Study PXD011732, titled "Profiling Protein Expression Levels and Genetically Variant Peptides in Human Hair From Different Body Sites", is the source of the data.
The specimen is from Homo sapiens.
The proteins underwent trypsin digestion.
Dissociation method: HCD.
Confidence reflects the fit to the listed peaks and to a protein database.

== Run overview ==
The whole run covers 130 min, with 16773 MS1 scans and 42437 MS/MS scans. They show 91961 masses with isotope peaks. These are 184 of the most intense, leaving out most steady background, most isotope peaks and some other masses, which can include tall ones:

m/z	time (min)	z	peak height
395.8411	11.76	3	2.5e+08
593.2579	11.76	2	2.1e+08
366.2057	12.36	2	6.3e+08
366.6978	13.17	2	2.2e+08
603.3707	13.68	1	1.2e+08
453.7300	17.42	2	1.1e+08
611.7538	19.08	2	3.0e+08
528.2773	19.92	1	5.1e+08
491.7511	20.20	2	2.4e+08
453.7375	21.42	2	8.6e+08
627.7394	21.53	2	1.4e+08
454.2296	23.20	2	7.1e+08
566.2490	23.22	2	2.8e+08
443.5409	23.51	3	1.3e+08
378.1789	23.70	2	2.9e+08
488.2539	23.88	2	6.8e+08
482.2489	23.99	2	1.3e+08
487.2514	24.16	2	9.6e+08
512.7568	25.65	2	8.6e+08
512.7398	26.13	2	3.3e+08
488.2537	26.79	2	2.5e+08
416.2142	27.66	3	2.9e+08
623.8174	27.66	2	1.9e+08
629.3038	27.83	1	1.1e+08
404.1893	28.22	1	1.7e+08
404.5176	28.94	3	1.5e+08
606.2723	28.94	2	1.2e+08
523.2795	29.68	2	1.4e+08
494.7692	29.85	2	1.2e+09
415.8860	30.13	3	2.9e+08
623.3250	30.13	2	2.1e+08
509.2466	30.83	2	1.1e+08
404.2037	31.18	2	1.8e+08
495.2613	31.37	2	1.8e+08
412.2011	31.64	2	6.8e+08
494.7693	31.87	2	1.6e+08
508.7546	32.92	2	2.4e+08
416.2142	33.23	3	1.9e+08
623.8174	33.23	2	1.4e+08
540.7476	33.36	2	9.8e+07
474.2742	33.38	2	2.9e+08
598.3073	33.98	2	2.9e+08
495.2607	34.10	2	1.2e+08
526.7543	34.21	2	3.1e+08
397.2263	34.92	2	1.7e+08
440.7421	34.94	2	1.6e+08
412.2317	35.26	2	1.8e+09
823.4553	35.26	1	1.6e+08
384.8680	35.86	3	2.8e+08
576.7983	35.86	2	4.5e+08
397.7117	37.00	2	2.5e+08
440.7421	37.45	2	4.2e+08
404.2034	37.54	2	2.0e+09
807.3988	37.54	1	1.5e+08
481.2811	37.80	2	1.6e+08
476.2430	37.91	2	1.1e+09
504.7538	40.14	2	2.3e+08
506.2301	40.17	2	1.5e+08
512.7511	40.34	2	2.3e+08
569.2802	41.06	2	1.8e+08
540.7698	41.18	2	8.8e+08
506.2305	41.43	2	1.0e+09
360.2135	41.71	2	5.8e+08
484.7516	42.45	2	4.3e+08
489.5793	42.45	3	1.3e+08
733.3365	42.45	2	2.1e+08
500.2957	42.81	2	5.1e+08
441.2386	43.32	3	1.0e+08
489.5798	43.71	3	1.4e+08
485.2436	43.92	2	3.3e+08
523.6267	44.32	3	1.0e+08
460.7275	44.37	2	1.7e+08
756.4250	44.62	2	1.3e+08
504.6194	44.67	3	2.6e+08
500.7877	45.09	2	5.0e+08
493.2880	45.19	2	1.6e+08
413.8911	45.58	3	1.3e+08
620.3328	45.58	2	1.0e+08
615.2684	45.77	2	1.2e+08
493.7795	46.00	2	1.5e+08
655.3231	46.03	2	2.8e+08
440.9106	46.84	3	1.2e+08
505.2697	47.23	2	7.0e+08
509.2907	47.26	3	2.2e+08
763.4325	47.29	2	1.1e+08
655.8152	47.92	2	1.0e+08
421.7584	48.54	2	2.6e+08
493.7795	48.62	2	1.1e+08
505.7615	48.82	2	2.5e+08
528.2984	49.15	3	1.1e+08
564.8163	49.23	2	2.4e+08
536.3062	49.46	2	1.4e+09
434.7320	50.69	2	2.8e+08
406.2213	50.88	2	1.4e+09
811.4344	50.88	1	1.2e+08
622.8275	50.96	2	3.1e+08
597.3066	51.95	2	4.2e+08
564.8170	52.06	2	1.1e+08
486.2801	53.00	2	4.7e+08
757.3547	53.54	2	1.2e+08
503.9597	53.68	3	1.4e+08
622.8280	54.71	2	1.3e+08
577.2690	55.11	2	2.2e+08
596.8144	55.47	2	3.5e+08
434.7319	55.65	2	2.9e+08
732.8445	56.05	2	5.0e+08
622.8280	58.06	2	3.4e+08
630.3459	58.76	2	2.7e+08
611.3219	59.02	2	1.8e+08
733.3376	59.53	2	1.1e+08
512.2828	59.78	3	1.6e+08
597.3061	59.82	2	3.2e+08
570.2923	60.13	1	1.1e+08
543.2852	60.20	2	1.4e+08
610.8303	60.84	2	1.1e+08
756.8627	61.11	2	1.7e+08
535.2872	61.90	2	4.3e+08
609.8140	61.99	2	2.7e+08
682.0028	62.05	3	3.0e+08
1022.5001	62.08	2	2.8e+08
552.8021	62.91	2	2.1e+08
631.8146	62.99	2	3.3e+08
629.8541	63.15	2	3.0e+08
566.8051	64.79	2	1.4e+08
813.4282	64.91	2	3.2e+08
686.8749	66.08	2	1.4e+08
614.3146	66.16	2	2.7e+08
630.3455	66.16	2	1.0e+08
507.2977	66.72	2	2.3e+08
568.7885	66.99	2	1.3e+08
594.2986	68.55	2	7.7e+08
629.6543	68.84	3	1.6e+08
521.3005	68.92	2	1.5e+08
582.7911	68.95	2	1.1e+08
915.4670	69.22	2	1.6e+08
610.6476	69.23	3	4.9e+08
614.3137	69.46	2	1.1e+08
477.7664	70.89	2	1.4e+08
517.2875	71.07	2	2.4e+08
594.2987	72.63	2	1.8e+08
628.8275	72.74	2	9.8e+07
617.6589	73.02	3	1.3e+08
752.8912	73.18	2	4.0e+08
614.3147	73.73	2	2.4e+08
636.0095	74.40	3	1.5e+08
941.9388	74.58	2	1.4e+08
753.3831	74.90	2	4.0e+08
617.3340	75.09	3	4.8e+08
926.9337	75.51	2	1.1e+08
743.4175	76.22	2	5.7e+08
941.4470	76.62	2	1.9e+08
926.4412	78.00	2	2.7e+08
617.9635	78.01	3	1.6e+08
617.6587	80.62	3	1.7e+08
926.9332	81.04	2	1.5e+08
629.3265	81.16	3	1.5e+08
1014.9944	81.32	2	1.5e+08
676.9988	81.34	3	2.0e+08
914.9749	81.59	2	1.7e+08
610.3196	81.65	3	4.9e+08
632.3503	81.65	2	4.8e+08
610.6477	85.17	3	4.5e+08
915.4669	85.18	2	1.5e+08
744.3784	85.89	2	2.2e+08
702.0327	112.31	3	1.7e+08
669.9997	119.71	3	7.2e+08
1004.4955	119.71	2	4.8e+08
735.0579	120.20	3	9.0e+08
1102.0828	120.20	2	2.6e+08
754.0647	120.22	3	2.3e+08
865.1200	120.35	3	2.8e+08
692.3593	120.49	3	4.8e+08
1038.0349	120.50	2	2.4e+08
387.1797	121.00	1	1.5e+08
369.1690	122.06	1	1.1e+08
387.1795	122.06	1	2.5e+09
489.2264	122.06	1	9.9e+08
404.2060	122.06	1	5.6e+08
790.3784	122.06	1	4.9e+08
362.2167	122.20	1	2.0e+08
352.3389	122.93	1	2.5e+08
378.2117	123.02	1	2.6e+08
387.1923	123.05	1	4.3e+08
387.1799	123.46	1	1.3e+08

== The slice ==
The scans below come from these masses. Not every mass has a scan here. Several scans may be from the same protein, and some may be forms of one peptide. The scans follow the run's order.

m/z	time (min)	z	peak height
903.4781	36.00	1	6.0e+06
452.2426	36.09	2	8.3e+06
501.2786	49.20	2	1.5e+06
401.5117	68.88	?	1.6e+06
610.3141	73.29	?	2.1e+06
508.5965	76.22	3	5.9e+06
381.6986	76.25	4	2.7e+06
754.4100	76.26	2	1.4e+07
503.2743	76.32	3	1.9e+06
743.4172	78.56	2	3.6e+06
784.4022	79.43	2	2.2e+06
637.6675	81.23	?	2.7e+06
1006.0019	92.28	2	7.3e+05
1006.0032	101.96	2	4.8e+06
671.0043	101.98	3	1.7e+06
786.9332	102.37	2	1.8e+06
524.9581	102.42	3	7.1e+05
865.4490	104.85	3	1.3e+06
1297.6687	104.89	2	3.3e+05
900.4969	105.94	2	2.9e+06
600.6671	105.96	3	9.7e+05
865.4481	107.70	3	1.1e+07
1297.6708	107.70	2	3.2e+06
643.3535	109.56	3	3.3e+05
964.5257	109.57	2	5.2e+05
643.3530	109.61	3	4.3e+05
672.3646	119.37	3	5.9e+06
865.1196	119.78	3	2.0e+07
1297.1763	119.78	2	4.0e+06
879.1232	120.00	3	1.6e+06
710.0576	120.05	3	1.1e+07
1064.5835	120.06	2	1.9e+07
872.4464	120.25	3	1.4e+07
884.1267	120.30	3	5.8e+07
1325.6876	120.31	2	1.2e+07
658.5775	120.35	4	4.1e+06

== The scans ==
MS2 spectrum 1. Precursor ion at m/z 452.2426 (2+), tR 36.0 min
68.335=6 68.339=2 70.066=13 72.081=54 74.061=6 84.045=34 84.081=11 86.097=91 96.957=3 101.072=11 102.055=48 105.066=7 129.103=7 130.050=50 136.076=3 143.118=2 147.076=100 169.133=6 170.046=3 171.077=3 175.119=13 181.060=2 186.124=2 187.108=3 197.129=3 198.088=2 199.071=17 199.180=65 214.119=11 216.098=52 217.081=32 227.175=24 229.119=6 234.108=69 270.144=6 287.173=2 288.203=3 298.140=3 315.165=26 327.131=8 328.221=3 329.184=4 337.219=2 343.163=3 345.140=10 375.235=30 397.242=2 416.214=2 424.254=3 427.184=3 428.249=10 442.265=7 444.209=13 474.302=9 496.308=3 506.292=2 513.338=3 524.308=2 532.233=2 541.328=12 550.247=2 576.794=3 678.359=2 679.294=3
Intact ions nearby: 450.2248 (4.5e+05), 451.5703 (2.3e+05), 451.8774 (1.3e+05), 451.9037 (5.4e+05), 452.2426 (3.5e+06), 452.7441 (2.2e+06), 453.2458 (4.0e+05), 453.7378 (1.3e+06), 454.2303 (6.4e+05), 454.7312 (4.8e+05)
Putative peptide: LITNVESQ
Estimated confidence: high, 99%
Also possible: none
Assigned peaks: 147.076: y1, 86.097: Imm-L/I, 234.108: y2, 199.180: a2, 72.081: Imm-V, 216.098: y2-H2O, 130.050: y1-NH3, 102.055: Imm-E, 84.045: Imm-E-H2O, 217.081: y2-NH3, 315.165: int(TNV), 227.175: b2, 444.209: y4-H2O, 541.328: b5, 214.119: int(NV), 101.072: Imm-Q, 345.140: y3-H2O, 428.249: int(ITNV), 442.265: b4, 229.119: int(VE), 74.061: Imm-T, 329.184: int(ITN), 328.221: b3, 513.338: a5, 424.254: b4-H2O, 343.163: int(NVE), 524.308: b5-NH3, 186.124: int(NV-CO)

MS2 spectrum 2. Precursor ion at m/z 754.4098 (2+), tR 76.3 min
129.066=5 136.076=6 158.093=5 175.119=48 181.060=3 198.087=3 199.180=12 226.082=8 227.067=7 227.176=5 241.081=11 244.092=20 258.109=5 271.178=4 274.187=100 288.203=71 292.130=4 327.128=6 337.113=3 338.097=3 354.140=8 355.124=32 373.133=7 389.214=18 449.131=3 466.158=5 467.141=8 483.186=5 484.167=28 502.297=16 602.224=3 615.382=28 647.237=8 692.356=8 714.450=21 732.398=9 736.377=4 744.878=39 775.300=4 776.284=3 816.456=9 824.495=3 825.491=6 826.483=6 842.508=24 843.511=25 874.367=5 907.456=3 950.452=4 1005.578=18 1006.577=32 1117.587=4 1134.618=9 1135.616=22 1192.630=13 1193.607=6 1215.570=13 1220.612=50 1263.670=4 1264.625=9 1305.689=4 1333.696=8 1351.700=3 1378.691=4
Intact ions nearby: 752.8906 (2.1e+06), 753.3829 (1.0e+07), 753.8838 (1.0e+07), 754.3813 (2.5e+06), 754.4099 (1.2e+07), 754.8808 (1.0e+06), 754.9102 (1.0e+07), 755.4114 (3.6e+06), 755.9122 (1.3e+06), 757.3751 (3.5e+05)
Putative peptide: unidentified

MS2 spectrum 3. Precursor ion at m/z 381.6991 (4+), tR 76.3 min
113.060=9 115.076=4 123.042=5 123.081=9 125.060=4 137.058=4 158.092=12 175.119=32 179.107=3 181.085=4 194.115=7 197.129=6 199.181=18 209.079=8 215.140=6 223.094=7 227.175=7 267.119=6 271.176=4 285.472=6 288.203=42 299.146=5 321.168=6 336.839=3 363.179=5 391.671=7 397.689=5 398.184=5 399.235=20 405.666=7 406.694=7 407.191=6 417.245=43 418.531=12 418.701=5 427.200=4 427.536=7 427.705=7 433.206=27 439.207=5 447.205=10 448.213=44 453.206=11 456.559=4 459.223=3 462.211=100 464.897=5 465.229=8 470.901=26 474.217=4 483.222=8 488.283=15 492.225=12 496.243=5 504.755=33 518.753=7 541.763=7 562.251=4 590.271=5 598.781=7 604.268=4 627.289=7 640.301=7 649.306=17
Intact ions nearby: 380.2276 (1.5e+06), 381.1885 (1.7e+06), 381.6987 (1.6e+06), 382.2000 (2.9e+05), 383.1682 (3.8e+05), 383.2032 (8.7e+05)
Putative peptide: LITNVESQLAEIR with a calcium ion in place of two protons (+37.947 Da); the site is not settled
Estimated confidence: fairly high, 90%
Also possible: none
Assigned peaks: 417.245: y3, 288.203: y2, 175.119: y1, 399.235: y3-H2O, 199.181: a2, 649.306: y11++, 488.283: y4, 158.092: y1-NH3, 492.225: y8++, 483.222: y8-H2O++, 227.175: b2, 598.781: y10++, 640.301: y11-H2O++, 541.763: y9++, 590.271: y10-NH3++, 271.176: y2-NH3

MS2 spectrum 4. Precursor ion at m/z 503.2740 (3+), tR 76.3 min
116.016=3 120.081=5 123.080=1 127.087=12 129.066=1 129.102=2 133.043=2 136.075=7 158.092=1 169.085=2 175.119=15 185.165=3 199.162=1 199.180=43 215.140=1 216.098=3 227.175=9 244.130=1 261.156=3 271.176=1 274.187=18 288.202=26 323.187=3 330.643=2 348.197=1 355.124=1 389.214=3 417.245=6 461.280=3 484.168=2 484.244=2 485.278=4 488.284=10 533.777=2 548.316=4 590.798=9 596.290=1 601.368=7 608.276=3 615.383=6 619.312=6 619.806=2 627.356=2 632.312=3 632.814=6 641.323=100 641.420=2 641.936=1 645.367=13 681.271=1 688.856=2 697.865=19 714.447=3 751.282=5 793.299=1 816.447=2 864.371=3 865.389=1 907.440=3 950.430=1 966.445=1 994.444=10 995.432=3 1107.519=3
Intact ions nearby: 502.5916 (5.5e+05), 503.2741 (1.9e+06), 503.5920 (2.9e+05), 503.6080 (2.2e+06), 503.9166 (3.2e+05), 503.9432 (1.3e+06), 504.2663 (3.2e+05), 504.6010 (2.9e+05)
Relative to scan 3, this peptide measures about 15.97 Da lighter. The peaks in common include that scan's b2, y1, y2, y3 and y4. Moved by the same mass, divided by the ion's charge: scan 3's y8++ to 484.244, y9++ to 533.777, y10++ to 590.798, y11++ to 641.323.
Putative peptide: LITNVESQLAEIR with a sodium ion in place of a proton (+21.982 Da) (unlocalised)
Estimated confidence: fairly high, 90%
Also possible: none
Assigned peaks: 641.323: y11++, 199.180: a2, 288.202: y2, 697.865: y12++, 175.119: y1, 488.284: y4, 590.798: y10++, 227.175: b2, 601.368: y5, 632.814: y11-NH3++, 417.245: y3, 216.098: int(TN), 907.440: b8, 632.312: y11-H2O++, 688.856: y12-H2O++, 533.777: y9++, 484.244: y8++, 158.092: y1-NH3, 271.176: y2-NH3, 215.140: int(IT)

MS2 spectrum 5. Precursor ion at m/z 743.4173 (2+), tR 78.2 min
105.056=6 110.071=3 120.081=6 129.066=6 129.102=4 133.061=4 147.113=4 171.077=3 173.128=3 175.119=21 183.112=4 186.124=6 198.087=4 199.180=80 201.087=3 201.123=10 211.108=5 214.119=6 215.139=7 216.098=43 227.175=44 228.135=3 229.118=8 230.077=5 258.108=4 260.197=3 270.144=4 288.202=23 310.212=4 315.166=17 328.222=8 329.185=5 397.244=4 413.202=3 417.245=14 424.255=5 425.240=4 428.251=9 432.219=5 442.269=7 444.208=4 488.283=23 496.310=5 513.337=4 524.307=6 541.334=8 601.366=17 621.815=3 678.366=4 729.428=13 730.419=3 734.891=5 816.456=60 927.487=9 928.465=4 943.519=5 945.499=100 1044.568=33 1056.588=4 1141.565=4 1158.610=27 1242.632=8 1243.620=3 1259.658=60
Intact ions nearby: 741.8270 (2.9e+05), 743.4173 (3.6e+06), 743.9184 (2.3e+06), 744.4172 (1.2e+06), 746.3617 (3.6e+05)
Compared with scan 4, this peptide measures about 21.98 Da lighter. Shared peaks include that scan's b2, y1, y2, y3, y4 and y5.
Putative peptide: LITNVESQLAEIR
Estimated confidence: high, 99%
Also possible: none
Assigned peaks: 945.499: y8, 199.180: a2, 1259.658: y11, 816.456: y7, 227.175: b2, 216.098: int(TN), 1044.568: y9, 1158.610: y10, 288.202: y2, 488.283: y4, 175.119: y1, 601.366: y5, 315.166: int(TNV), 417.245: y3, 729.428: y6, 201.123: int(VE-CO), 428.251: int(ITNV), 927.487: y8-H2O, 541.334: b5, 328.222: b3, 1242.632: y11-NH3, 229.118: int(VE), 442.269: b4, 215.139: int(IT), 186.124: int(NV-CO), 524.307: b5-NH3, 214.119: int(NV), 424.255: b4-H2O, 211.108: int(VE-H2O), 513.337: a5, 444.208: int(TNVE), 678.366: y12-NH3++, 928.465: y8-NH3, 425.240: b4-NH3, 310.212: b3-H2O, 198.087: int(TN-H2O), 201.087: int(AE), 621.815: y11-NH3++

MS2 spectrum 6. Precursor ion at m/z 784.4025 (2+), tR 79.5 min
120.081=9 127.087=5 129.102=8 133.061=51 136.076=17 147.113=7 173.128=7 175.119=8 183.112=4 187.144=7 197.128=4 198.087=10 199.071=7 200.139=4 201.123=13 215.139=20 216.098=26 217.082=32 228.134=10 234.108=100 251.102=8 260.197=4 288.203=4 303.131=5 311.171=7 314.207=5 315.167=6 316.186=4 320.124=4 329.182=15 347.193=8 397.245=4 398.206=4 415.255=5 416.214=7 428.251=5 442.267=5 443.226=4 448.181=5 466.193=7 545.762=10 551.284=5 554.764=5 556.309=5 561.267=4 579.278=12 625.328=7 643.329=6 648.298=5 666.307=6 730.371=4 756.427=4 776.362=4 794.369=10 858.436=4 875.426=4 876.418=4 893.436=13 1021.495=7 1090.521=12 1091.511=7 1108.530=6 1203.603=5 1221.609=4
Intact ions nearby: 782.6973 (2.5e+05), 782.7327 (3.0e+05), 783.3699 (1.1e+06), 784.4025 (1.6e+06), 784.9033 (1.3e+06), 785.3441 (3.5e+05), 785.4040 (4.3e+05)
Putative peptide: YSSQLSQVQSLITN
Estimated confidence: high, 99%
Also possible: none
Assigned peaks: 234.108: y2, 133.061: y1, 217.082: y2-NH3, 216.098: y2-H2O, 215.139: int(IT), 136.076: Imm-Y, 329.182: y3-H2O, 893.436: b8, 201.123: int(LS), 1090.521: b10-H2O, 579.278: b5, 228.134: int(QV), 794.369: b7, 251.102: b2, 347.193: y3, 1021.495: b9, 173.128: int(LS-CO), 187.144: int(IT-CO), 466.193: b4, 416.214: int(SSQL), 1108.530: b10, 666.307: b6, 315.167: int(SQV), 442.267: y4-H2O, 314.207: int(SLI), 648.298: b6-H2O, 448.181: b4-H2O, 428.251: int(LSQV), 303.131: int(SSQ), 551.284: a5, 1203.603: b11-H2O, 415.255: int(SLIT), 197.128: int(IT-H2O), 776.362: b7-H2O, 875.426: b8-H2O, 876.418: b8-NH3, 1221.609: b11, 756.427: y7-H2O, 561.267: b5-H2O, 320.124: b3-H2O, 183.112: int(LS-H2O), 200.139: int(QV-CO), 443.226: int(SQVQ)

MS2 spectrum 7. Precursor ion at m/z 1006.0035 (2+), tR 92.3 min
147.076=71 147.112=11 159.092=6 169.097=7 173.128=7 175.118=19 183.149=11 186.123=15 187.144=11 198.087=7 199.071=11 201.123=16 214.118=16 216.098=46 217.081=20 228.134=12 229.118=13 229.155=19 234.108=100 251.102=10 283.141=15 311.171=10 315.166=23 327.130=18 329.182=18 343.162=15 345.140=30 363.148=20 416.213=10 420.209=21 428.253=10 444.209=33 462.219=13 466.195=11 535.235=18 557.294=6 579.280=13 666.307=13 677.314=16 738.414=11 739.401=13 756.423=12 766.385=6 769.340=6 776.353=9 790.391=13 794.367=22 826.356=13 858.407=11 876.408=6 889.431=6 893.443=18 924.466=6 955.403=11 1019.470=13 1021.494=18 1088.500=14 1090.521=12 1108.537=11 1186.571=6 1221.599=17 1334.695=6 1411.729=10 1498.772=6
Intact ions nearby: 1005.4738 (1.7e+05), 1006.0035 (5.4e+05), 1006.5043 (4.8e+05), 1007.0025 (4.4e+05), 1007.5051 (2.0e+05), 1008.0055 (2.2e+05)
Against scan 6, this peptide measures about 443.20 Da heavier. The peaks in common include that scan's b4, b5, b6, b7, b8, b9, b10 and b11. Shifted by that mass: that scan's y2 to 677.314 (y6 here), y3 to 790.391 (y7 here).
Putative peptide: YSSQLSQVQSLITNVESQ
Estimated confidence: high, 99%
Also possible: none
Assigned peaks: 234.108: y2, 147.076: y1, 216.098: y2-H2O, 444.209: y4-H2O, 345.140: y3-H2O, 315.166: int(SQV), 794.367: b7, 217.081: y2-NH3, 363.148: y3, 329.182: int(SQL), 893.443: b8, 1021.494: b9, 1221.599: b11, 201.123: int(LS), 214.118: int(NV), 677.314: y6, 186.123: int(NV-CO), 343.162: int(NVE), 229.118: int(VE), 462.219: y4, 790.391: y7, 666.307: b6, 579.280: b5, 228.134: int(QV), 1090.521: b10-H2O, 1108.537: b10, 466.195: b4, 416.213: int(SSQL), 428.253: int(LSQV), 251.102: b2, 311.171: int(SQL-H2O), 776.353: b7-H2O, 173.128: int(LS-CO), 876.408: b8-NH3, 1334.695: b12

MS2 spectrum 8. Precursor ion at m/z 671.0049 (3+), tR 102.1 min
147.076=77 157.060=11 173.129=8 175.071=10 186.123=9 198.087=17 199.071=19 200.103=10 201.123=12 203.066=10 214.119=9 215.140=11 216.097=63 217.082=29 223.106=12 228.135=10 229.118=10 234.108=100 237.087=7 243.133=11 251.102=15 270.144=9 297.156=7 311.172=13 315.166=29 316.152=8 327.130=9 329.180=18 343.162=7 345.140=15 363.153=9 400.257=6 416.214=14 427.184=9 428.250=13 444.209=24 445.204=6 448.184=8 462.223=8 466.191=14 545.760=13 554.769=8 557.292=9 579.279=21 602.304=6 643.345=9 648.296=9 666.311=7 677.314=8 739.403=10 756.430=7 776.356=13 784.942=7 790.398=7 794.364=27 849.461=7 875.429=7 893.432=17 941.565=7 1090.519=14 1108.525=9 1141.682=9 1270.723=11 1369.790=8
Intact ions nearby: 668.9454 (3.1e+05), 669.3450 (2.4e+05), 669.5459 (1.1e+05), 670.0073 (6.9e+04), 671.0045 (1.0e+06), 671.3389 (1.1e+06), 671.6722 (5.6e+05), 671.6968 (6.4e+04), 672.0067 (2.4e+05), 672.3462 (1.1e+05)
The same neutral mass as scan 7, at another charge, but 10 min later. The peaks in common include that scan's b8, b10, y1, y2, y3, y4, y6 and y7.
Putative peptide: YSSQLSQVQSLITNVESQ
Estimated confidence: high, 99%
Also possible: none
Assigned peaks: 234.108: y2, 147.076: y1, 216.097: y2-H2O, 315.166: int(SQV), 217.082: y2-NH3, 794.364: b7, 444.209: y4-H2O, 579.279: b5, 329.180: int(SQL), 893.432: b8, 251.102: b2, 345.140: y3-H2O, 1090.519: b10-H2O, 466.191: b4, 416.214: int(SSQL), 776.356: b7-H2O, 311.172: int(SQL-H2O), 428.250: int(LSQV), 223.106: a2, 201.123: int(LS), 157.060: int(SS-H2O), 215.140: int(IT), 229.118: int(VE), 228.135: int(QV), 175.071: int(SS), 214.119: int(NV), 1108.525: b10, 648.296: b6-H2O, 186.123: int(NV-CO), 363.153: y3, 316.152: int(VES), 173.129: int(LS-CO), 462.223: y4, 448.184: b4-H2O, 677.314: y6, 297.156: int(SQV-H2O), 666.311: b6, 875.429: b8-H2O, 343.162: int(NVE), 790.398: y7

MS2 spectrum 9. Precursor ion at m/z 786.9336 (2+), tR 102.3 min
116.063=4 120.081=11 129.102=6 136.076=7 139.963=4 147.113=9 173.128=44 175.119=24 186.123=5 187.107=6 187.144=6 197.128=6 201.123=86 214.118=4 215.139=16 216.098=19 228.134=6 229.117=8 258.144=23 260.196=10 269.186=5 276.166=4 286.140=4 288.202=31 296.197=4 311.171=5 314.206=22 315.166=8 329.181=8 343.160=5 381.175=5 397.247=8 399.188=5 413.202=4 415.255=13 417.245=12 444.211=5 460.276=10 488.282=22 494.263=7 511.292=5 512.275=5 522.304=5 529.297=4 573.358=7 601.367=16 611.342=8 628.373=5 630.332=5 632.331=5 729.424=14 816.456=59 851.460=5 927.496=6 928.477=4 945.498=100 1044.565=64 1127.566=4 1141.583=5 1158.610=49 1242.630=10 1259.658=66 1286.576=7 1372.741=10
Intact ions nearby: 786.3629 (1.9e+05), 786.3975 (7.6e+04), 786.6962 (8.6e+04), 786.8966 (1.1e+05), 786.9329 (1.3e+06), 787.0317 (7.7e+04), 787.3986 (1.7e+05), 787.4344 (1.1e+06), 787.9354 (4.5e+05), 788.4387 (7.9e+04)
Relative to scan 5, the neutral mass is about 87.03 Da heavier. The peaks in common include that scan's y4, y5, y6, y7, y8, y9, y10 and y11. Moved by the same mass: scan 5's b2 to 314.206 (b3 here), b3 to 415.255 (b4 here), b4 to 529.297 (b5 here).
Putative peptide: SLITNVESQLAEIR
Estimated confidence: high, 99%
Also possible: none
Assigned peaks: 945.498: y8, 201.123: b2, 1259.658: y11, 1044.565: y9, 816.456: y7, 1158.610: y10, 173.128: a2, 288.202: y2, 175.119: y1, 314.206: b3, 488.282: y4, 216.098: int(TN), 601.367: y5, 215.139: int(IT), 729.424: y6, 415.255: b4, 417.245: y3, 1372.741: y12, 1242.630: y11-NH3, 329.181: int(ITN), 611.342: b6-NH3, 229.117: int(VE), 397.247: b4-H2O, 315.166: int(TNV), 927.496: y8-H2O, 187.144: int(IT-CO), 197.128: int(IT-H2O), 343.160: int(NVE), 630.332: y11++, 512.275: b5-NH3, 1141.583: y10-NH3, 186.123: int(NV-CO), 511.292: b5-H2O, 444.211: int(TNVE), 311.171: int(ITN-H2O), 928.477: y8-NH3, 529.297: b5, 214.118: int(NV), 296.197: b3-H2O

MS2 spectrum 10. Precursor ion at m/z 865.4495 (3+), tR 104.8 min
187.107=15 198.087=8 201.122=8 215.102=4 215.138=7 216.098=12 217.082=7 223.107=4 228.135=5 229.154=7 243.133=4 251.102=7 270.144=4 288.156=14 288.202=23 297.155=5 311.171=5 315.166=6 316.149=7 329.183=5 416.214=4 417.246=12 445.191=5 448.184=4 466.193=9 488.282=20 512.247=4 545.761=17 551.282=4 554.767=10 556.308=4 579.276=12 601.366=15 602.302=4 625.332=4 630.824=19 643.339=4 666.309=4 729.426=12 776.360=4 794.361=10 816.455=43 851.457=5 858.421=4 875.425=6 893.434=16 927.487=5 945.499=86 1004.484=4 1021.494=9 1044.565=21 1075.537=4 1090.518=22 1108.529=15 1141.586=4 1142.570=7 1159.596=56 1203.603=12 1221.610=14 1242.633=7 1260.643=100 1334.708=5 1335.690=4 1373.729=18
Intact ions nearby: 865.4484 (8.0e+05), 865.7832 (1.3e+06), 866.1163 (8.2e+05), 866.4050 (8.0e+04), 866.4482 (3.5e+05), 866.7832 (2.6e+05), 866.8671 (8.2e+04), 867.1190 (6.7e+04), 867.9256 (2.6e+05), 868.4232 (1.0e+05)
Relative to scan 8, the neutral mass is about 583.33 Da heavier. Shared peaks include that scan's b2, b4, b5, b6, b7, b8 and b10. Shifted by that mass: that scan's y6 to 1260.643 (y11 here), y7 to 1373.729 (y12 here).
Putative peptide: YSSQLSQVQSLITN(deam)VESQLAEIR
Estimated confidence: high, 99%
Also possible: none
Assigned peaks: 1260.643: y11, 945.499: y8, 1159.596: y10, 816.455: y7, 288.202: y2, 1090.518: b10-H2O, 1044.565: y9, 488.282: y4, 630.824: y11++, 1373.729: y12, 893.434: b8, 187.107: int(N(deam)V-CO), 1108.529: b10, 601.366: y5, 1221.610: b11, 216.098: int(SQ), 417.246: y3, 579.276: b5, 729.426: y6, 1203.603: b11-H2O, 794.361: b7, 1021.494: b9, 466.193: b4, 198.087: int(SQ-H2O), 201.122: int(LS), 215.138: int(IT), 251.102: b2, 217.082: int(TN(deam)), 316.149: int(TN(deam)V), 1142.570: y10-NH3, 1242.633: y11-H2O, 875.425: b8-H2O, 315.166: int(SQV), 927.487: y8-H2O, 445.191: int(TN(deam)VE), 851.457: y15++, 228.135: int(QV), 329.183: int(SQL), 297.155: int(SQV-H2O), 311.171: int(SQL-H2O), 243.133: int(EI), 776.360: b7-H2O, 551.282: a5, 215.102: int(N(deam)V), 666.309: b6, 1141.586: y10-H2O, 448.184: b4-H2O, 416.214: int(SSQL), 223.107: a2

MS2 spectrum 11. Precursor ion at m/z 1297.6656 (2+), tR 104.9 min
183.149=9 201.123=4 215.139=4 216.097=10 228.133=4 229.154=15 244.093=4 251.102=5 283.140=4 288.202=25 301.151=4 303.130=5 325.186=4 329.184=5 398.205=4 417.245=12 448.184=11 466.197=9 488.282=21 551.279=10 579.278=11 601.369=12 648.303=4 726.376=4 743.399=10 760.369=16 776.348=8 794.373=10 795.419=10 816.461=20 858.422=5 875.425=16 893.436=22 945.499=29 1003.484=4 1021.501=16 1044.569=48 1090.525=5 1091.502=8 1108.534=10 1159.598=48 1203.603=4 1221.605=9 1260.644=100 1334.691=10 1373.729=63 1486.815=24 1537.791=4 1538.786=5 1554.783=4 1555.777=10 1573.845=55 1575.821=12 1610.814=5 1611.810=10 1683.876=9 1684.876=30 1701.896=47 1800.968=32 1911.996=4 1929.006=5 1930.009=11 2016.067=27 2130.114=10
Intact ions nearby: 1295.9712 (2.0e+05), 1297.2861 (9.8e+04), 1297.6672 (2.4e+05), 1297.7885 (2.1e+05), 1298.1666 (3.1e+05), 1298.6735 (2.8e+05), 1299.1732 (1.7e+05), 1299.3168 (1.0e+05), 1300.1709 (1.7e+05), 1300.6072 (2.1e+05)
Same neutral mass as scan 10, at another charge and at about the same time. Shared peaks include scan 10's y4, y5, y7, y8, y9, y10, y11 and y12.
Putative peptide: YSSQLSQVQSLITN(deam)VESQLAEIR
Estimated confidence: high, 99%
Also possible: none
Assigned peaks: 1260.644: y11, 1373.729: y12, 1573.845: y14, 1159.598: y10, 1044.569: y9, 1701.896: y15, 1800.968: y16, 1684.876: y15-NH3, 945.499: y8, 2016.067: y18, 288.202: y2, 1486.815: y13, 893.436: b8, 488.282: y4, 816.461: y7, 1021.501: b9, 875.425: b8-H2O, 601.369: y5, 417.245: y3, 448.184: b4-H2O, 1930.009: y17 isotope, 579.278: b5, 794.373: b7, 1108.534: b10, 216.097: int(SQ), 551.279: a5, 1334.691: b12, 1221.605: b11, 1683.876: y15-H2O, 466.197: b4, 1091.502: b10-NH3, 776.348: b7-H2O, 1929.006: y17, 329.184: int(SQL), 251.102: b2, 303.130: int(SSQ), 1090.525: b10-H2O, 201.123: int(LS), 228.133: int(QV), 1911.996: y17-NH3, 1003.484: b9-H2O, 1203.603: b11-H2O, 215.139: int(IT), 648.303: b6-H2O

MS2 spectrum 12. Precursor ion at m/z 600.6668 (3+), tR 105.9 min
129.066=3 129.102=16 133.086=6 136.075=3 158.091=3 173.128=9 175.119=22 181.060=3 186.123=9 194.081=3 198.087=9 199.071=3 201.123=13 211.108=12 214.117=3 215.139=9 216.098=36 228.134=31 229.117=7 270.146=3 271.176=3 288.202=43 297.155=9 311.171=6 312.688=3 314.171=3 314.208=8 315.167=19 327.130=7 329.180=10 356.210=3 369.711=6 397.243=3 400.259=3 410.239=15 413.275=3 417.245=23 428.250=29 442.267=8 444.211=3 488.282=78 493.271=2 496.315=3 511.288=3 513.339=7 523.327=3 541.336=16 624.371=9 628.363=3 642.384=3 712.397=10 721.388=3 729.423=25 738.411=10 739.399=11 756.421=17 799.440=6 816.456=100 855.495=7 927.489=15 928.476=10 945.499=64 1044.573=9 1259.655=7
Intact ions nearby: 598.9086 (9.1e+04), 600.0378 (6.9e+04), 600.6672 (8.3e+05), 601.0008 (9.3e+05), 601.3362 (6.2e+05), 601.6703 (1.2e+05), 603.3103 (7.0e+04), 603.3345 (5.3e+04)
Compared with scan 9, the neutral mass is about 227.13 Da heavier. Recurring here: scan 9's y2, y3, y4, y6, y7, y8, y9 and y11. Moved by the same mass: scan 9's b2 to 428.250 (b4 here), b3 to 541.336 (b5 here), b4 to 642.384 (b6 here), b5 to 756.421 (b7 here).
Putative peptide: VQSLITNVESQLAEIR
Estimated confidence: high, 99%
Also possible: none
Assigned peaks: 816.456: y7, 488.282: y4, 945.499: y8, 288.202: y2, 216.098: int(QS), 228.134: b2, 428.250: b4, 729.423: y6, 417.245: y3, 175.119: y1, 315.167: b3, 756.421: b7, 541.336: b5, 410.239: b4-H2O, 927.489: y8-H2O, 201.123: int(SL), 211.108: b2-NH3, 739.399: b7-NH3, 712.397: y6-NH3, 329.180: int(QSL), 738.411: b7-H2O, 928.476: y8-NH3, 297.155: b3-H2O, 173.128: int(SL-CO), 215.139: int(IT), 198.087: int(QS-H2O), 624.371: b6-H2O, 1044.573: y9, 186.123: int(NV-CO), 314.208: int(SLI), 442.267: int(QSLI), 855.495: b8, 1259.655: y11, 229.117: int(VE), 513.339: a5, 311.171: int(QSL-H2O), 523.327: b5-H2O, 444.211: int(TNVE), 314.171: int(LAE), 158.091: y1-NH3, 271.176: y2-NH3, 214.117: int(NV), 356.210: y6-H2O++, 642.384: b6

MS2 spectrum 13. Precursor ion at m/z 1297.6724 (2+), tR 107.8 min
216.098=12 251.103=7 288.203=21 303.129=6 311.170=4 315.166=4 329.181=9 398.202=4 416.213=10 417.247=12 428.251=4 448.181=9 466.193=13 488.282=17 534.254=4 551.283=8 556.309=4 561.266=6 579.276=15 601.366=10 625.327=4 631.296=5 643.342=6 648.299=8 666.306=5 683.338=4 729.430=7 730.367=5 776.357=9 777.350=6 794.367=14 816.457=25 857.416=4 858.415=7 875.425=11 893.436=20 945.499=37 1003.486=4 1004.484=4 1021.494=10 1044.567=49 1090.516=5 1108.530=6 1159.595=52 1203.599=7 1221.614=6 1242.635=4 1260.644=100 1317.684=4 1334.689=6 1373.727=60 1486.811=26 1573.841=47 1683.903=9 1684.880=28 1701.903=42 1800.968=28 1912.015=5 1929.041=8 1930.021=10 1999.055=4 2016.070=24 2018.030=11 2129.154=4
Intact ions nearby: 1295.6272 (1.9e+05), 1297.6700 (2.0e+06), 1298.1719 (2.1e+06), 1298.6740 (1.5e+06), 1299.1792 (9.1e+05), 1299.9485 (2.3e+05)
The same neutral mass as scan 10, at another charge, but 3 min later. Recurring here: that scan's y5, y6, y7, y8, y9, y10, y11 and y12.
Putative peptide: YSSQLSQVQSLITN(deam)VESQLAEIR
Estimated confidence: high, 99%
Also possible: none
Assigned peaks: 1260.644: y11, 1373.727: y12, 1159.595: y10, 1044.567: y9, 1573.841: y14, 1701.903: y15, 945.499: y8, 1684.880: y15-NH3, 1800.968: y16, 1486.811: y13, 816.457: y7, 2016.070: y18, 288.203: y2, 893.436: b8, 488.282: y4, 579.276: b5, 794.367: b7, 466.193: b4, 417.247: y3, 216.098: int(SQ), 875.425: b8-H2O, 601.366: y5, 416.213: int(SSQL), 1021.494: b9, 329.181: int(SQL), 776.357: b7-H2O, 448.181: b4-H2O, 1683.903: y15-H2O, 1929.041: y17, 648.299: b6-H2O, 551.283: a5, 1203.599: b11-H2O, 729.430: y6, 251.103: b2, 1334.689: b12, 303.129: int(SSQ), 1108.530: b10, 561.266: b5-H2O, 1221.614: b11, 666.306: b6, 1912.015: y17-NH3, 1090.516: b10-H2O, 1004.484: b9-H2O isotope, 1242.635: y11-H2O, 428.251: int(LSQV), 2129.154: y19, 315.166: int(SQV), 1003.486: b9-H2O, 311.170: int(SQL-H2O)

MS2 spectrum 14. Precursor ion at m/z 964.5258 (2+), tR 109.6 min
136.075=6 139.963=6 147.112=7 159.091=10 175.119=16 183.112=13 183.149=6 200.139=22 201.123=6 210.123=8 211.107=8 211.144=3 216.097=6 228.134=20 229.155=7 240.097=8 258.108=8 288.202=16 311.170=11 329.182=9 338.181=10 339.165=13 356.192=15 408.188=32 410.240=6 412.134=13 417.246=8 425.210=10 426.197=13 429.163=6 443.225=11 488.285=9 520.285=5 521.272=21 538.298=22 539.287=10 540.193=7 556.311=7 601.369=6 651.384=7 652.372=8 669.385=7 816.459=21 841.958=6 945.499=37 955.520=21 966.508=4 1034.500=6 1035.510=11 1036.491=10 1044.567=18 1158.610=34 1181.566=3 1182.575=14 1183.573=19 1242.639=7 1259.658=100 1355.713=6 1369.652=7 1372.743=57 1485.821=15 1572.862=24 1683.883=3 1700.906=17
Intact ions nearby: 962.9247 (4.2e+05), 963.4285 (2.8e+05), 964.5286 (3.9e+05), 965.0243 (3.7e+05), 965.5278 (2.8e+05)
Against scan 12, this peptide measures about 128.06 Da heavier. Shared peaks include that scan's y1, y2, y3, y4, y7, y8, y9 and y11. Moved by the same mass: that scan's b2 to 356.192 (b3 here), b3 to 443.225 (b4 here), b4 to 556.311 (b5 here), b5 to 669.385 (b6 here).
Putative peptide: QVQSLITNVESQLAEIR
Estimated confidence: high, 99%
Also possible: none
Assigned peaks: 1259.658: y11, 1372.743: y12, 945.499: y8, 1158.610: y10, 1572.862: y14, 200.139: a2, 538.298: b5-H2O, 816.459: y7, 955.520: prec-H2O++, 228.134: b2, 1044.567: y9, 1700.906: y15, 175.119: y1, 288.202: y2, 356.192: b3, 1485.821: y13, 339.165: b3-NH3, 183.112: int(SL-H2O), 426.197: b4-NH3, 443.225: b4, 311.170: int(QSL-H2O), 425.210: b4-H2O, 338.181: b3-H2O, 539.287: b5-NH3, 329.182: int(QSL), 488.285: y4, 417.246: y3, 652.372: b6-NH3, 210.123: b2-H2O, 211.107: b2-NH3, 1242.639: y11-NH3, 651.384: b6-H2O, 669.385: b6, 556.311: b5, 601.369: y5, 216.097: int(QS), 1355.713: y12-NH3, 841.958: y15-H2O++, 201.123: int(SL), 1683.883: y15-NH3

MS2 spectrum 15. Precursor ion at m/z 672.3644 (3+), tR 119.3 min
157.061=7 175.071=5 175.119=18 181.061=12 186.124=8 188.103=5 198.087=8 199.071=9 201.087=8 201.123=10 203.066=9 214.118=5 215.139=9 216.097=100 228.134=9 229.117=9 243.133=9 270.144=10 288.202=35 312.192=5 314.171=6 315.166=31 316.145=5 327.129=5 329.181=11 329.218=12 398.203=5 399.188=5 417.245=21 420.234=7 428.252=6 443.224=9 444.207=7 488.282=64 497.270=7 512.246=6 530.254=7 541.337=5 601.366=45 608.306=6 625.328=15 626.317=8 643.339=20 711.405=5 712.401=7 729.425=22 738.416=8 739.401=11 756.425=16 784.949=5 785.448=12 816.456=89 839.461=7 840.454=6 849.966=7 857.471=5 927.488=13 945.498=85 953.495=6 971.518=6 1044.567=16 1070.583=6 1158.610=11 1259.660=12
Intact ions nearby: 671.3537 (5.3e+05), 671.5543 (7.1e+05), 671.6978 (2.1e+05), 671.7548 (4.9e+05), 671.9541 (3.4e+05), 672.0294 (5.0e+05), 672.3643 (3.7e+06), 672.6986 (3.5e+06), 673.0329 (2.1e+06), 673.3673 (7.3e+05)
Relative to scan 14, this peptide measures about 87.03 Da heavier. The peaks in common include scan 14's y3, y4, y5, y7, y8, y9, y10 and y11. Shifted by that mass: that scan's b2 to 315.166 (b3 here), b3 to 443.224 (b4 here), b4 to 530.254 (b5 here), b5 to 643.339 (b6 here), b6 to 756.425 (b7 here).
Putative peptide: SQVQSLITNVESQLAEIR
Estimated confidence: high, 99%
Also possible: none
Assigned peaks: 216.097: b2, 816.456: y7, 945.498: y8, 488.282: y4, 601.366: y5, 288.202: y2, 315.166: b3, 729.425: y6, 417.245: y3, 643.339: b6, 175.119: y1, 756.425: b7, 1044.567: y9, 625.328: b6-H2O, 927.488: y8-H2O, 1259.660: y11, 329.181: int(QSL), 739.401: b7-NH3, 1158.610: y10, 201.123: int(SL), 199.071: b2-NH3, 215.139: int(IT), 443.224: b4, 243.133: int(EI), 228.134: int(QV), 229.117: int(VE), 738.416: b7-H2O, 198.087: b2-H2O, 186.124: int(NV-CO), 201.087: int(AE), 626.317: b6-NH3, 712.401: y6-NH3, 530.254: b5, 444.207: int(TNVE), 839.461: b8-H2O, 428.252: int(VQSL), 971.518: b9, 512.246: b5-H2O, 314.171: int(LAE), 953.495: b9-H2O, 1070.583: b10, 188.103: a2, 214.118: int(NV), 857.471: b8

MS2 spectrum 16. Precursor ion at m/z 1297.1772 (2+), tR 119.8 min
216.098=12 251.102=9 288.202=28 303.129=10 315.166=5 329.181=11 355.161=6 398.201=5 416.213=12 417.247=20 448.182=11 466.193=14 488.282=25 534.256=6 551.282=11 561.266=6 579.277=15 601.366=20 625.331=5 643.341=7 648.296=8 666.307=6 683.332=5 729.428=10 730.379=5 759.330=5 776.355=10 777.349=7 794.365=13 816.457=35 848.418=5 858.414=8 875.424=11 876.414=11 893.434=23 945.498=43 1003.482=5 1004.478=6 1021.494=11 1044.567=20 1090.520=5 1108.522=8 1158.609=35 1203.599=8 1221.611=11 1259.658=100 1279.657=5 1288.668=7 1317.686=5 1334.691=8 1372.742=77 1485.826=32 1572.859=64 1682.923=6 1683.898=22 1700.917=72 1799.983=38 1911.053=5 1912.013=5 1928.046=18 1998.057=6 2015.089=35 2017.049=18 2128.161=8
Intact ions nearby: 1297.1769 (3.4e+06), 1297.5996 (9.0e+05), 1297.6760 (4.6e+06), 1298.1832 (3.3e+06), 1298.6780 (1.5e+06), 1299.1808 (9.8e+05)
Relative to scan 11, the neutral mass is about 0.98 Da lighter. The peaks in common include that scan's b12, y2, y3, y4, y5, y7, y8 and y9. Shifted by that mass: scan 11's y10 to 1158.609, y11 to 1259.658, y12 to 1372.742, y13 to 1485.826, y14 to 1572.859.
Putative peptide: YSSQLSQVQSLITNVESQLAEIR
Estimated confidence: high, 99%
Also possible: none
Assigned peaks: 1259.658: y11, 1372.742: y12, 1700.917: y15, 1572.859: y14, 945.498: y8, 1799.983: y16, 816.457: y7, 2015.089: y18, 1158.609: y10, 1485.826: y13, 288.202: y2, 488.282: y4, 893.434: b8, 1683.898: y15-NH3, 601.366: y5, 1044.567: y9, 417.247: y3, 1928.046: y17, 579.277: b5, 466.193: b4, 794.365: b7, 216.098: int(SQ), 416.213: int(SSQL), 875.424: b8-H2O, 1021.494: b9, 551.282: a5, 329.181: int(SQL), 1221.611: b11, 876.414: b8-NH3, 448.182: b4-H2O, 729.428: y6, 776.355: b7-H2O, 303.129: int(SSQ), 251.102: b2, 648.296: b6-H2O, 1334.691: b12, 1203.599: b11-H2O, 2128.161: y19, 1108.522: b10, 1288.668: prec-NH3++, 1998.057: y18-NH3, 1004.478: b9-H2O isotope, 666.307: b6, 561.266: b5-H2O, 1090.520: b10-H2O, 1003.482: b9-H2O, 315.166: int(SQV)

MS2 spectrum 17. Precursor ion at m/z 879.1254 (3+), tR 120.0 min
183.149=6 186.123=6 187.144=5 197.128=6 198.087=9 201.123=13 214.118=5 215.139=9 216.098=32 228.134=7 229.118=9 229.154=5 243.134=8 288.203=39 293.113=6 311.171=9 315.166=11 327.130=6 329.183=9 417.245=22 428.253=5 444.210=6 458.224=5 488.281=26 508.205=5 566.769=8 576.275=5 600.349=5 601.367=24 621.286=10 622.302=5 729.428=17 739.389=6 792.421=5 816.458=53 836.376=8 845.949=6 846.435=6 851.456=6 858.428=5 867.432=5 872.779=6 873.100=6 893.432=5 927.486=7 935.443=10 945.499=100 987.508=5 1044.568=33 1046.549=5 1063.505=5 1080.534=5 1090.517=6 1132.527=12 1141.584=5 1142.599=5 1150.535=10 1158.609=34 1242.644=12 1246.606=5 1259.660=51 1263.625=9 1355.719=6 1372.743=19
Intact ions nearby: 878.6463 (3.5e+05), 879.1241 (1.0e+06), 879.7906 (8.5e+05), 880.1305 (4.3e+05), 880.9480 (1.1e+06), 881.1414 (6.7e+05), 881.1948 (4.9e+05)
Against scan 16, this peptide measures about 42.01 Da heavier. Recurring here: that scan's y5, y6, y7, y8, y9, y10, y11 and y12. Shifted by that mass: scan 16's b2 to 293.113, b4 to 508.205, b5 to 621.286, b7 to 836.376, b8 to 935.443.
Putative peptide: (ac)-YSSQLSQVQSLITNVESQLAEIR
Estimated confidence: low, 60%
Also possible: something else (low, 40%)
Assigned peaks: 945.499: y8, 816.458: y7, 1259.660: y11, 288.203: y2, 1158.609: y10, 1044.568: y9, 216.098: int(SQ), 488.281: y4, 601.367: y5, 417.245: y3, 1372.743: y12, 729.428: y6, 201.123: int(LS), 1132.527: b10-H2O, 315.166: int(SQV), 935.443: b8, 621.286: b5, 1150.535: b10, 329.183: int(SQL), 198.087: int(SQ-H2O), 311.171: int(SQL-H2O), 215.139: int(IT), 1263.625: b11, 229.118: int(VE), 243.134: int(EI), 836.376: b7, 228.134: int(QV), 927.486: y8-H2O, 444.210: int(TNVE), 293.113: b2, 186.123: int(NV-CO), 1355.719: y12-NH3, 197.128: int(IT-H2O), 508.205: b4, 1063.505: b9, 187.144: int(IT-CO), 458.224: int(ESQL), 428.253: int(LSQV), 214.118: int(NV), 1141.584: y10-NH3

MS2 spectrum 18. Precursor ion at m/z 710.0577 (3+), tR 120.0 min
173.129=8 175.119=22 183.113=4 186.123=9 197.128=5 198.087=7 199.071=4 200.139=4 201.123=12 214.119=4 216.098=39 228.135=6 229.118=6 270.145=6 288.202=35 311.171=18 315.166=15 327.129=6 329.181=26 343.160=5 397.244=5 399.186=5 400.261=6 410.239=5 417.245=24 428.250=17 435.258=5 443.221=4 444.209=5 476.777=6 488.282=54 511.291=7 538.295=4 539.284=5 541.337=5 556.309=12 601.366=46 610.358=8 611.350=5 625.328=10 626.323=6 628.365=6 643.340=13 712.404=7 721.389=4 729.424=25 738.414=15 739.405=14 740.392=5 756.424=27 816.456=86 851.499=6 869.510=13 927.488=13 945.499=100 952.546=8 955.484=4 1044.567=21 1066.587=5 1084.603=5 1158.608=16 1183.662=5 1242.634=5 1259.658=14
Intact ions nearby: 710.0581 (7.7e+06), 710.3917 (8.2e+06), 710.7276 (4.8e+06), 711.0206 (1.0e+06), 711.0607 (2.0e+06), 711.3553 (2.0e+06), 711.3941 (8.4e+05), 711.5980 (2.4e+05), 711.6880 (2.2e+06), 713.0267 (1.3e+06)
Against scan 15, the neutral mass is about 113.08 Da heavier. The peaks in common include scan 15's y4, y5, y6, y7, y8, y9, y10 and y11. Shifted by that mass: that scan's b2 to 329.181 (b3 here), b3 to 428.250 (b4 here), b4 to 556.309 (b5 here), b5 to 643.340 (b6 here), b6 to 756.424 (b7 here).
Putative peptide: LSQVQSLITNVESQLAEIR
Estimated confidence: high, 99%
Also possible: none
Assigned peaks: 945.499: y8, 816.456: y7, 488.282: y4, 601.366: y5, 216.098: int(SQ), 288.202: y2, 756.424: b7, 329.181: b3, 729.424: y6, 417.245: y3, 175.119: y1, 1044.567: y9, 311.171: b3-H2O, 428.250: b4, 1158.608: y10, 738.414: b7-H2O, 315.166: int(SQV), 1259.658: y11, 643.340: b6, 927.488: y8-H2O, 869.510: b8, 556.309: b5, 201.123: b2, 625.328: b6-H2O, 186.123: int(NV-CO), 952.546: b9-H2O, 173.129: a2, 712.404: y6-NH3, 198.087: int(SQ-H2O), 229.118: int(VE), 851.499: b8-H2O, 228.135: int(QV), 1084.603: b10, 444.209: int(TNVE), 1242.634: y11-NH3, 539.284: b5-NH3, 410.239: b4-H2O, 343.160: int(NVE), 1066.587: b10-H2O, 1183.662: b11, 538.295: b5-H2O, 443.221: int(SQVQ), 183.113: b2-H2O, 200.139: int(QV-CO), 214.119: int(NV)

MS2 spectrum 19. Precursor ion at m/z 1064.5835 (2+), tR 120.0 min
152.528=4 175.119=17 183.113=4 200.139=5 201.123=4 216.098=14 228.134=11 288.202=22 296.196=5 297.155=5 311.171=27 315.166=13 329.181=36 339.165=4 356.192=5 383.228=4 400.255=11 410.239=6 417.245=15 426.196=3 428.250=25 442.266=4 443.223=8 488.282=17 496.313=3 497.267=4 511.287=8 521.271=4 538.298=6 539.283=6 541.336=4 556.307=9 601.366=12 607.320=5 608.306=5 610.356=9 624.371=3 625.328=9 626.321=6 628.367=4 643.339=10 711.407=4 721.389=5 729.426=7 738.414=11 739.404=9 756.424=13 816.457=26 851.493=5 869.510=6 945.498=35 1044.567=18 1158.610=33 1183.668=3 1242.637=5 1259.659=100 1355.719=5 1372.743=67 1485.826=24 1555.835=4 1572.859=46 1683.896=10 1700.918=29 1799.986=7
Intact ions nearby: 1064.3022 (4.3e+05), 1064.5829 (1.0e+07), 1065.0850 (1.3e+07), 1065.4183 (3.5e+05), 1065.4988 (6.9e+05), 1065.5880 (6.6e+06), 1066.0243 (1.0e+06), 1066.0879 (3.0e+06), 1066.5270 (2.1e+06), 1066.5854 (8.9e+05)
The same neutral mass as scan 18, at another charge and at about the same time. Recurring here: that scan's y4, y5, y6, y7, y8, y9, y10 and y11.
Putative peptide: LSQVQSLITNVESQLAEIR
Estimated confidence: high, 99%
Also possible: none
Assigned peaks: 1259.659: y11, 1372.743: y12, 1572.859: y14, 329.181: b3, 945.498: y8, 1158.610: y10, 1700.918: y15, 311.171: b3-H2O, 816.457: y7, 428.250: b4, 1485.826: y13, 288.202: y2, 1044.567: y9, 175.119: y1, 488.282: y4, 417.245: y3, 216.098: int(SQ), 756.424: b7, 315.166: int(SQV), 601.366: y5, 738.414: b7-H2O, 228.134: int(QV), 400.255: a4, 643.339: b6, 1683.896: y15-NH3, 556.307: b5, 739.404: b7-NH3, 625.328: b6-H2O, 443.223: int(SQVQ), 1799.986: y16, 729.426: y6, 410.239: b4-H2O, 869.510: b8, 539.283: b5-NH3, 538.298: b5-H2O, 356.192: int(QVQ), 1242.637: y11-NH3, 297.155: int(SQV-H2O), 200.139: int(QV-CO), 851.493: b8-H2O, 1355.719: y12-NH3, 183.113: b2-H2O, 201.123: b2, 442.266: int(QSLI), 1555.835: y14-NH3, 711.407: y6-H2O, 1183.668: b11

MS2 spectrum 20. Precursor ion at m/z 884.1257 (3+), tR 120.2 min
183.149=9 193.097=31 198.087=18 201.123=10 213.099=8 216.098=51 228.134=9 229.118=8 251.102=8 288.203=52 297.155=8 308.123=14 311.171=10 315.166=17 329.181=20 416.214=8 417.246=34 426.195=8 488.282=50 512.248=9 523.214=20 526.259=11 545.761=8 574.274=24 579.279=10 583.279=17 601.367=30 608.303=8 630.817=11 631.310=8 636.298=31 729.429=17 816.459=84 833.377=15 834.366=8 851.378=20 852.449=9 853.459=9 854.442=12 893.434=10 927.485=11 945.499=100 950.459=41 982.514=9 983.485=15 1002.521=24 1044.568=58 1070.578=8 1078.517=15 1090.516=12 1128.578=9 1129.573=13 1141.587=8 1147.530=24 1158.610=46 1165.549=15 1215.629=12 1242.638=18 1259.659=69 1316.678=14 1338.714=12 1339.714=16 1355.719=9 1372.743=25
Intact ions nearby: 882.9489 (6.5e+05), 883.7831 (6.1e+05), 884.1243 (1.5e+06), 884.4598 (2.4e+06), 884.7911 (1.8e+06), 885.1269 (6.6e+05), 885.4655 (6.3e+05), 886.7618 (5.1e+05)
Putative peptide: (cam)-YSSQLSQVQSLITNVESQLAEIR
Estimated confidence: low, 40%
Also possible: something else (low, 60%)
Assigned peaks: 945.499: y8, 816.459: y7, 1259.659: y11, 1044.568: y9, 288.203: y2, 216.098: int(SQ), 488.282: y4, 1158.610: y10, 950.459: b8, 417.246: y3, 636.298: b5, 193.097: a1, 601.367: y5, 1372.743: y12, 1147.530: b10-H2O, 329.181: int(SQL), 523.214: b4, 1242.638: y11-NH3, 198.087: int(SQ-H2O), 315.166: int(SQV), 729.429: y6, 1078.517: b9, 833.377: b7-H2O, 1165.549: b10, 308.123: b2, 927.485: y8-H2O, 311.171: int(SQL-H2O), 201.123: int(LS), 228.134: int(QV), 1355.719: y12-NH3, 297.155: int(SQV-H2O), 1141.587: y10-NH3, 229.118: int(VE), 416.214: int(SSQL), 608.303: a5, 834.366: b7-NH3

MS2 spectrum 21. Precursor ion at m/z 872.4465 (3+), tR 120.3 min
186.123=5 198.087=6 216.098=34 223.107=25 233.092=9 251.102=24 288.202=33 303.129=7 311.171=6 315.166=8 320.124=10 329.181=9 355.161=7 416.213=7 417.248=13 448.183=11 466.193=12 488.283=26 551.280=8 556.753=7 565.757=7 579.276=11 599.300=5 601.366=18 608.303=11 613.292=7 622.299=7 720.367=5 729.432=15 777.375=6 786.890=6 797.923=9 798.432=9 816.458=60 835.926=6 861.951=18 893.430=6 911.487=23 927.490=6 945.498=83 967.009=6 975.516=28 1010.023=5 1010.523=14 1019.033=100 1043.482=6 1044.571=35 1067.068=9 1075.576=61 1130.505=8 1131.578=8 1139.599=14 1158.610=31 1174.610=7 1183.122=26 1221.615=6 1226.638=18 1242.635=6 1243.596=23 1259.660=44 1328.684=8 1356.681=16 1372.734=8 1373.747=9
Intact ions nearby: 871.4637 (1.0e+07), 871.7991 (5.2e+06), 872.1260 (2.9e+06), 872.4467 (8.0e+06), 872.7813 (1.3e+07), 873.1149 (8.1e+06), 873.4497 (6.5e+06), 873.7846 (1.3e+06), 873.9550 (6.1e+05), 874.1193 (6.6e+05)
Putative peptide: no reliable match

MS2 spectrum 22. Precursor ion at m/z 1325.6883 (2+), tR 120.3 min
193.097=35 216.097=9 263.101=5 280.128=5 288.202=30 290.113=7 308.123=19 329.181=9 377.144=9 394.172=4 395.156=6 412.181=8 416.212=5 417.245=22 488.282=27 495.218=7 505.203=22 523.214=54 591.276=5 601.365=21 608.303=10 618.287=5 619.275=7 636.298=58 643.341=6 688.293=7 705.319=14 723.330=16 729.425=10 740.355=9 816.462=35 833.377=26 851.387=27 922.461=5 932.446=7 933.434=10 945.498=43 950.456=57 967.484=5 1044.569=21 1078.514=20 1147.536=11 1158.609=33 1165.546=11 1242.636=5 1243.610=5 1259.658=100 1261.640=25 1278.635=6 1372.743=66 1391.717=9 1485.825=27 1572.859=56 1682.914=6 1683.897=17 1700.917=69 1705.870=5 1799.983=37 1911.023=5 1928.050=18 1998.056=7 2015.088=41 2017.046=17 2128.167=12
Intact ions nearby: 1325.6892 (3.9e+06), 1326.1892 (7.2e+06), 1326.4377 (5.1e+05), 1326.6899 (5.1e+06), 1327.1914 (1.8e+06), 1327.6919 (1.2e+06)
Relative to scan 16, the neutral mass is about 57.02 Da heavier. Shared peaks include scan 16's y12, y13, y14, y15, y16, y17, y18 and y19. Shifted by that mass: scan 16's b2 to 308.123, b4 to 523.214, b5 to 636.298, b6 to 723.330, b7 to 851.387.
Putative peptide: (cam)-YSSQLSQVQSLITNVESQLAEIR
Estimated confidence: medium, 65%
Also possible: something else (very low, 35%)
Assigned peaks: 1259.658: y11, 1700.917: y15, 1372.743: y12, 636.298: b5, 950.456: b8, 1572.859: y14, 523.214: b4, 945.498: y8, 2015.088: y18, 1799.983: y16, 193.097: a1, 816.462: y7, 1158.609: y10, 288.202: y2, 1485.825: y13, 488.282: y4, 851.387: b7, 833.377: b7-H2O, 505.203: b4-H2O, 417.245: y3, 1044.569: y9, 601.365: y5, 1078.514: b9, 308.123: b2, 1928.050: y17, 1683.897: y15-NH3, 723.330: b6, 705.319: b6-H2O, 2128.167: y19, 1147.536: b10-H2O, 1165.546: b10, 933.434: b8-NH3, 729.425: y6, 608.303: a5, 216.097: int(SQ), 1391.717: b12, 329.181: int(SQL), 377.144: b3-H2O, 290.113: b2-H2O, 932.446: b8-H2O, 495.218: a4, 619.275: b5-NH3, 1998.056: y18-NH3, 1682.914: y15-H2O, 395.156: b3, 1278.635: b11, 1242.636: y11-NH3, 416.212: int(SSQL), 280.128: a2, 1911.023: y17-NH3, 1705.870: b15, 922.461: a8, 618.287: b5-H2O

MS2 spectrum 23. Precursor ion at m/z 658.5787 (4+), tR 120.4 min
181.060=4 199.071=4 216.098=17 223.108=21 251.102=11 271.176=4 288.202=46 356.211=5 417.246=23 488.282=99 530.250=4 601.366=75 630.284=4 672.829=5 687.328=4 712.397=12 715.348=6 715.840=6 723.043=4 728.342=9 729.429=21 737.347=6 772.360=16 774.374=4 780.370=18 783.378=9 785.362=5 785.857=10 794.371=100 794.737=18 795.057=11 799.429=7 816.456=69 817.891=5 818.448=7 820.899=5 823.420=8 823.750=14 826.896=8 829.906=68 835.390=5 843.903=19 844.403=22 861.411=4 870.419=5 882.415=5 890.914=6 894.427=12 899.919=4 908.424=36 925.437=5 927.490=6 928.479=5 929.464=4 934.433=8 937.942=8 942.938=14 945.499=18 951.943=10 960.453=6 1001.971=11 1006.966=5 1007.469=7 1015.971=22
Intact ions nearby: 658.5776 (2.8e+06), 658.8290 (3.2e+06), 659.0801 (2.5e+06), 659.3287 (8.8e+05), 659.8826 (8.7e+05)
Putative peptide: YSSQLSQVQSLITNVESQLAEIR + a calcium ion in place of two protons (+37.947 Da) (site open)
Estimated confidence: low, 40%
Also possible: something else (low, 60%)
Assigned peaks: 794.371: b7, 488.282: y4, 601.366: y5, 816.456: y7, 288.202: y2, 417.246: y3, 223.108: a2, 729.429: y6, 216.098: int(SQ), 712.397: y6-NH3, 251.102: b2, 799.429: y7-NH3, 356.211: y6-H2O++, 271.176: y2-NH3

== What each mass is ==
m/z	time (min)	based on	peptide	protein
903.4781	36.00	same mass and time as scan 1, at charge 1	LITNVESQ	KRT33B (or a close relative)
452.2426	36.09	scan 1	LITNVESQ	KRT33B (or a close relative)
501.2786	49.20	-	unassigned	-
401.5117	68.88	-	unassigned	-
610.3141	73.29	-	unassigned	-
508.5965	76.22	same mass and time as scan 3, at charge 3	LITNVESQLAEIR and a calcium ion in place of two protons (+37.947 Da), position not fixed by the fragments	KRT33B (or a close relative)
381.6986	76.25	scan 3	LITNVESQLAEIR + a calcium ion in place of two protons (+37.947 Da) (site open)	KRT33B (or a close relative)
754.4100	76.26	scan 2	unassigned	-
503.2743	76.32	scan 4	LITNVESQLAEIR plus a sodium ion in place of a proton (+21.982 Da), site not determined	KRT33B (or a close relative)
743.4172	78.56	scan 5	LITNVESQLAEIR	KRT33B (or a close relative)
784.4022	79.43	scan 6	YSSQLSQVQSLITN	KRT33B (or a close relative)
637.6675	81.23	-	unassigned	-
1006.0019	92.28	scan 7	YSSQLSQVQSLITNVESQ	KRT33B (or a close relative)
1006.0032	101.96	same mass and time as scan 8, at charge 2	YSSQLSQVQSLITNVESQ	KRT33B (or a close relative)
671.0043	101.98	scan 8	YSSQLSQVQSLITNVESQ	KRT33B (or a close relative)
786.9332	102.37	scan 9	SLITNVESQLAEIR	KRT33B (or a close relative)
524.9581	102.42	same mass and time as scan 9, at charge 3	SLITNVESQLAEIR	KRT33B (or a close relative)
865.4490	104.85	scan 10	YSSQLSQVQSLITN(deam)VESQLAEIR	KRT33B (or a close relative)
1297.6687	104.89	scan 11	YSSQLSQVQSLITN(deam)VESQLAEIR	KRT33B (or a close relative)
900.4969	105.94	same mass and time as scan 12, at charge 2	VQSLITNVESQLAEIR	KRT33B (or a close relative)
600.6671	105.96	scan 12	VQSLITNVESQLAEIR	KRT33B (or a close relative)
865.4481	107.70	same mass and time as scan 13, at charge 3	YSSQLSQVQSLITN(deam)VESQLAEIR	KRT33B (or a close relative)
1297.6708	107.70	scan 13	YSSQLSQVQSLITN(deam)VESQLAEIR	KRT33B (or a close relative)
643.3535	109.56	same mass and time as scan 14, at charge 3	QVQSLITNVESQLAEIR	KRT33B (or a close relative)
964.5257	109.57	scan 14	QVQSLITNVESQLAEIR	KRT33B (or a close relative)
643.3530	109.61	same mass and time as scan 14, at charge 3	QVQSLITNVESQLAEIR	KRT33B (or a close relative)
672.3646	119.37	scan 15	SQVQSLITNVESQLAEIR	KRT33B (or a close relative)
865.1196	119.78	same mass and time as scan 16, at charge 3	YSSQLSQVQSLITNVESQLAEIR	KRT33B (or a close relative)
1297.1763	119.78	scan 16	YSSQLSQVQSLITNVESQLAEIR	KRT33B (or a close relative)
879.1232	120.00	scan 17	(ac)-YSSQLSQVQSLITNVESQLAEIR (uncertain)	KRT33B (or a close relative), if the peptide is right
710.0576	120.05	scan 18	LSQVQSLITNVESQLAEIR	KRT33B (or a close relative)
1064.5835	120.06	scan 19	LSQVQSLITNVESQLAEIR	KRT33B (or a close relative)
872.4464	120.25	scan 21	unassigned	-
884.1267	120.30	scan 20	(cam)-YSSQLSQVQSLITNVESQLAEIR (only a guess)	KRT33B (or a close relative), if the peptide is right
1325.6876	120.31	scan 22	(cam)-YSSQLSQVQSLITNVESQLAEIR (uncertain)	KRT33B (or a close relative), if the peptide is right
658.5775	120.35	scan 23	YSSQLSQVQSLITNVESQLAEIR, carrying a calcium ion in place of two protons (+37.947 Da) at an undetermined site (only a guess)	KRT33B (or a close relative), if the peptide is right

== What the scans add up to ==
- Scans 1, 3, 4, 5, 6, 7, 8, 9, 10, 11, 12, 13, 14, 15, 16, 18 and 19: 10 peptides of Keratin, type I cuticular Ha3-II (KRT33B, Q14525). These scans cover residues 307-329 of its 404 residues. Each could also come from a close relative. Scans 17, 20, 22 and 23 may belong here too.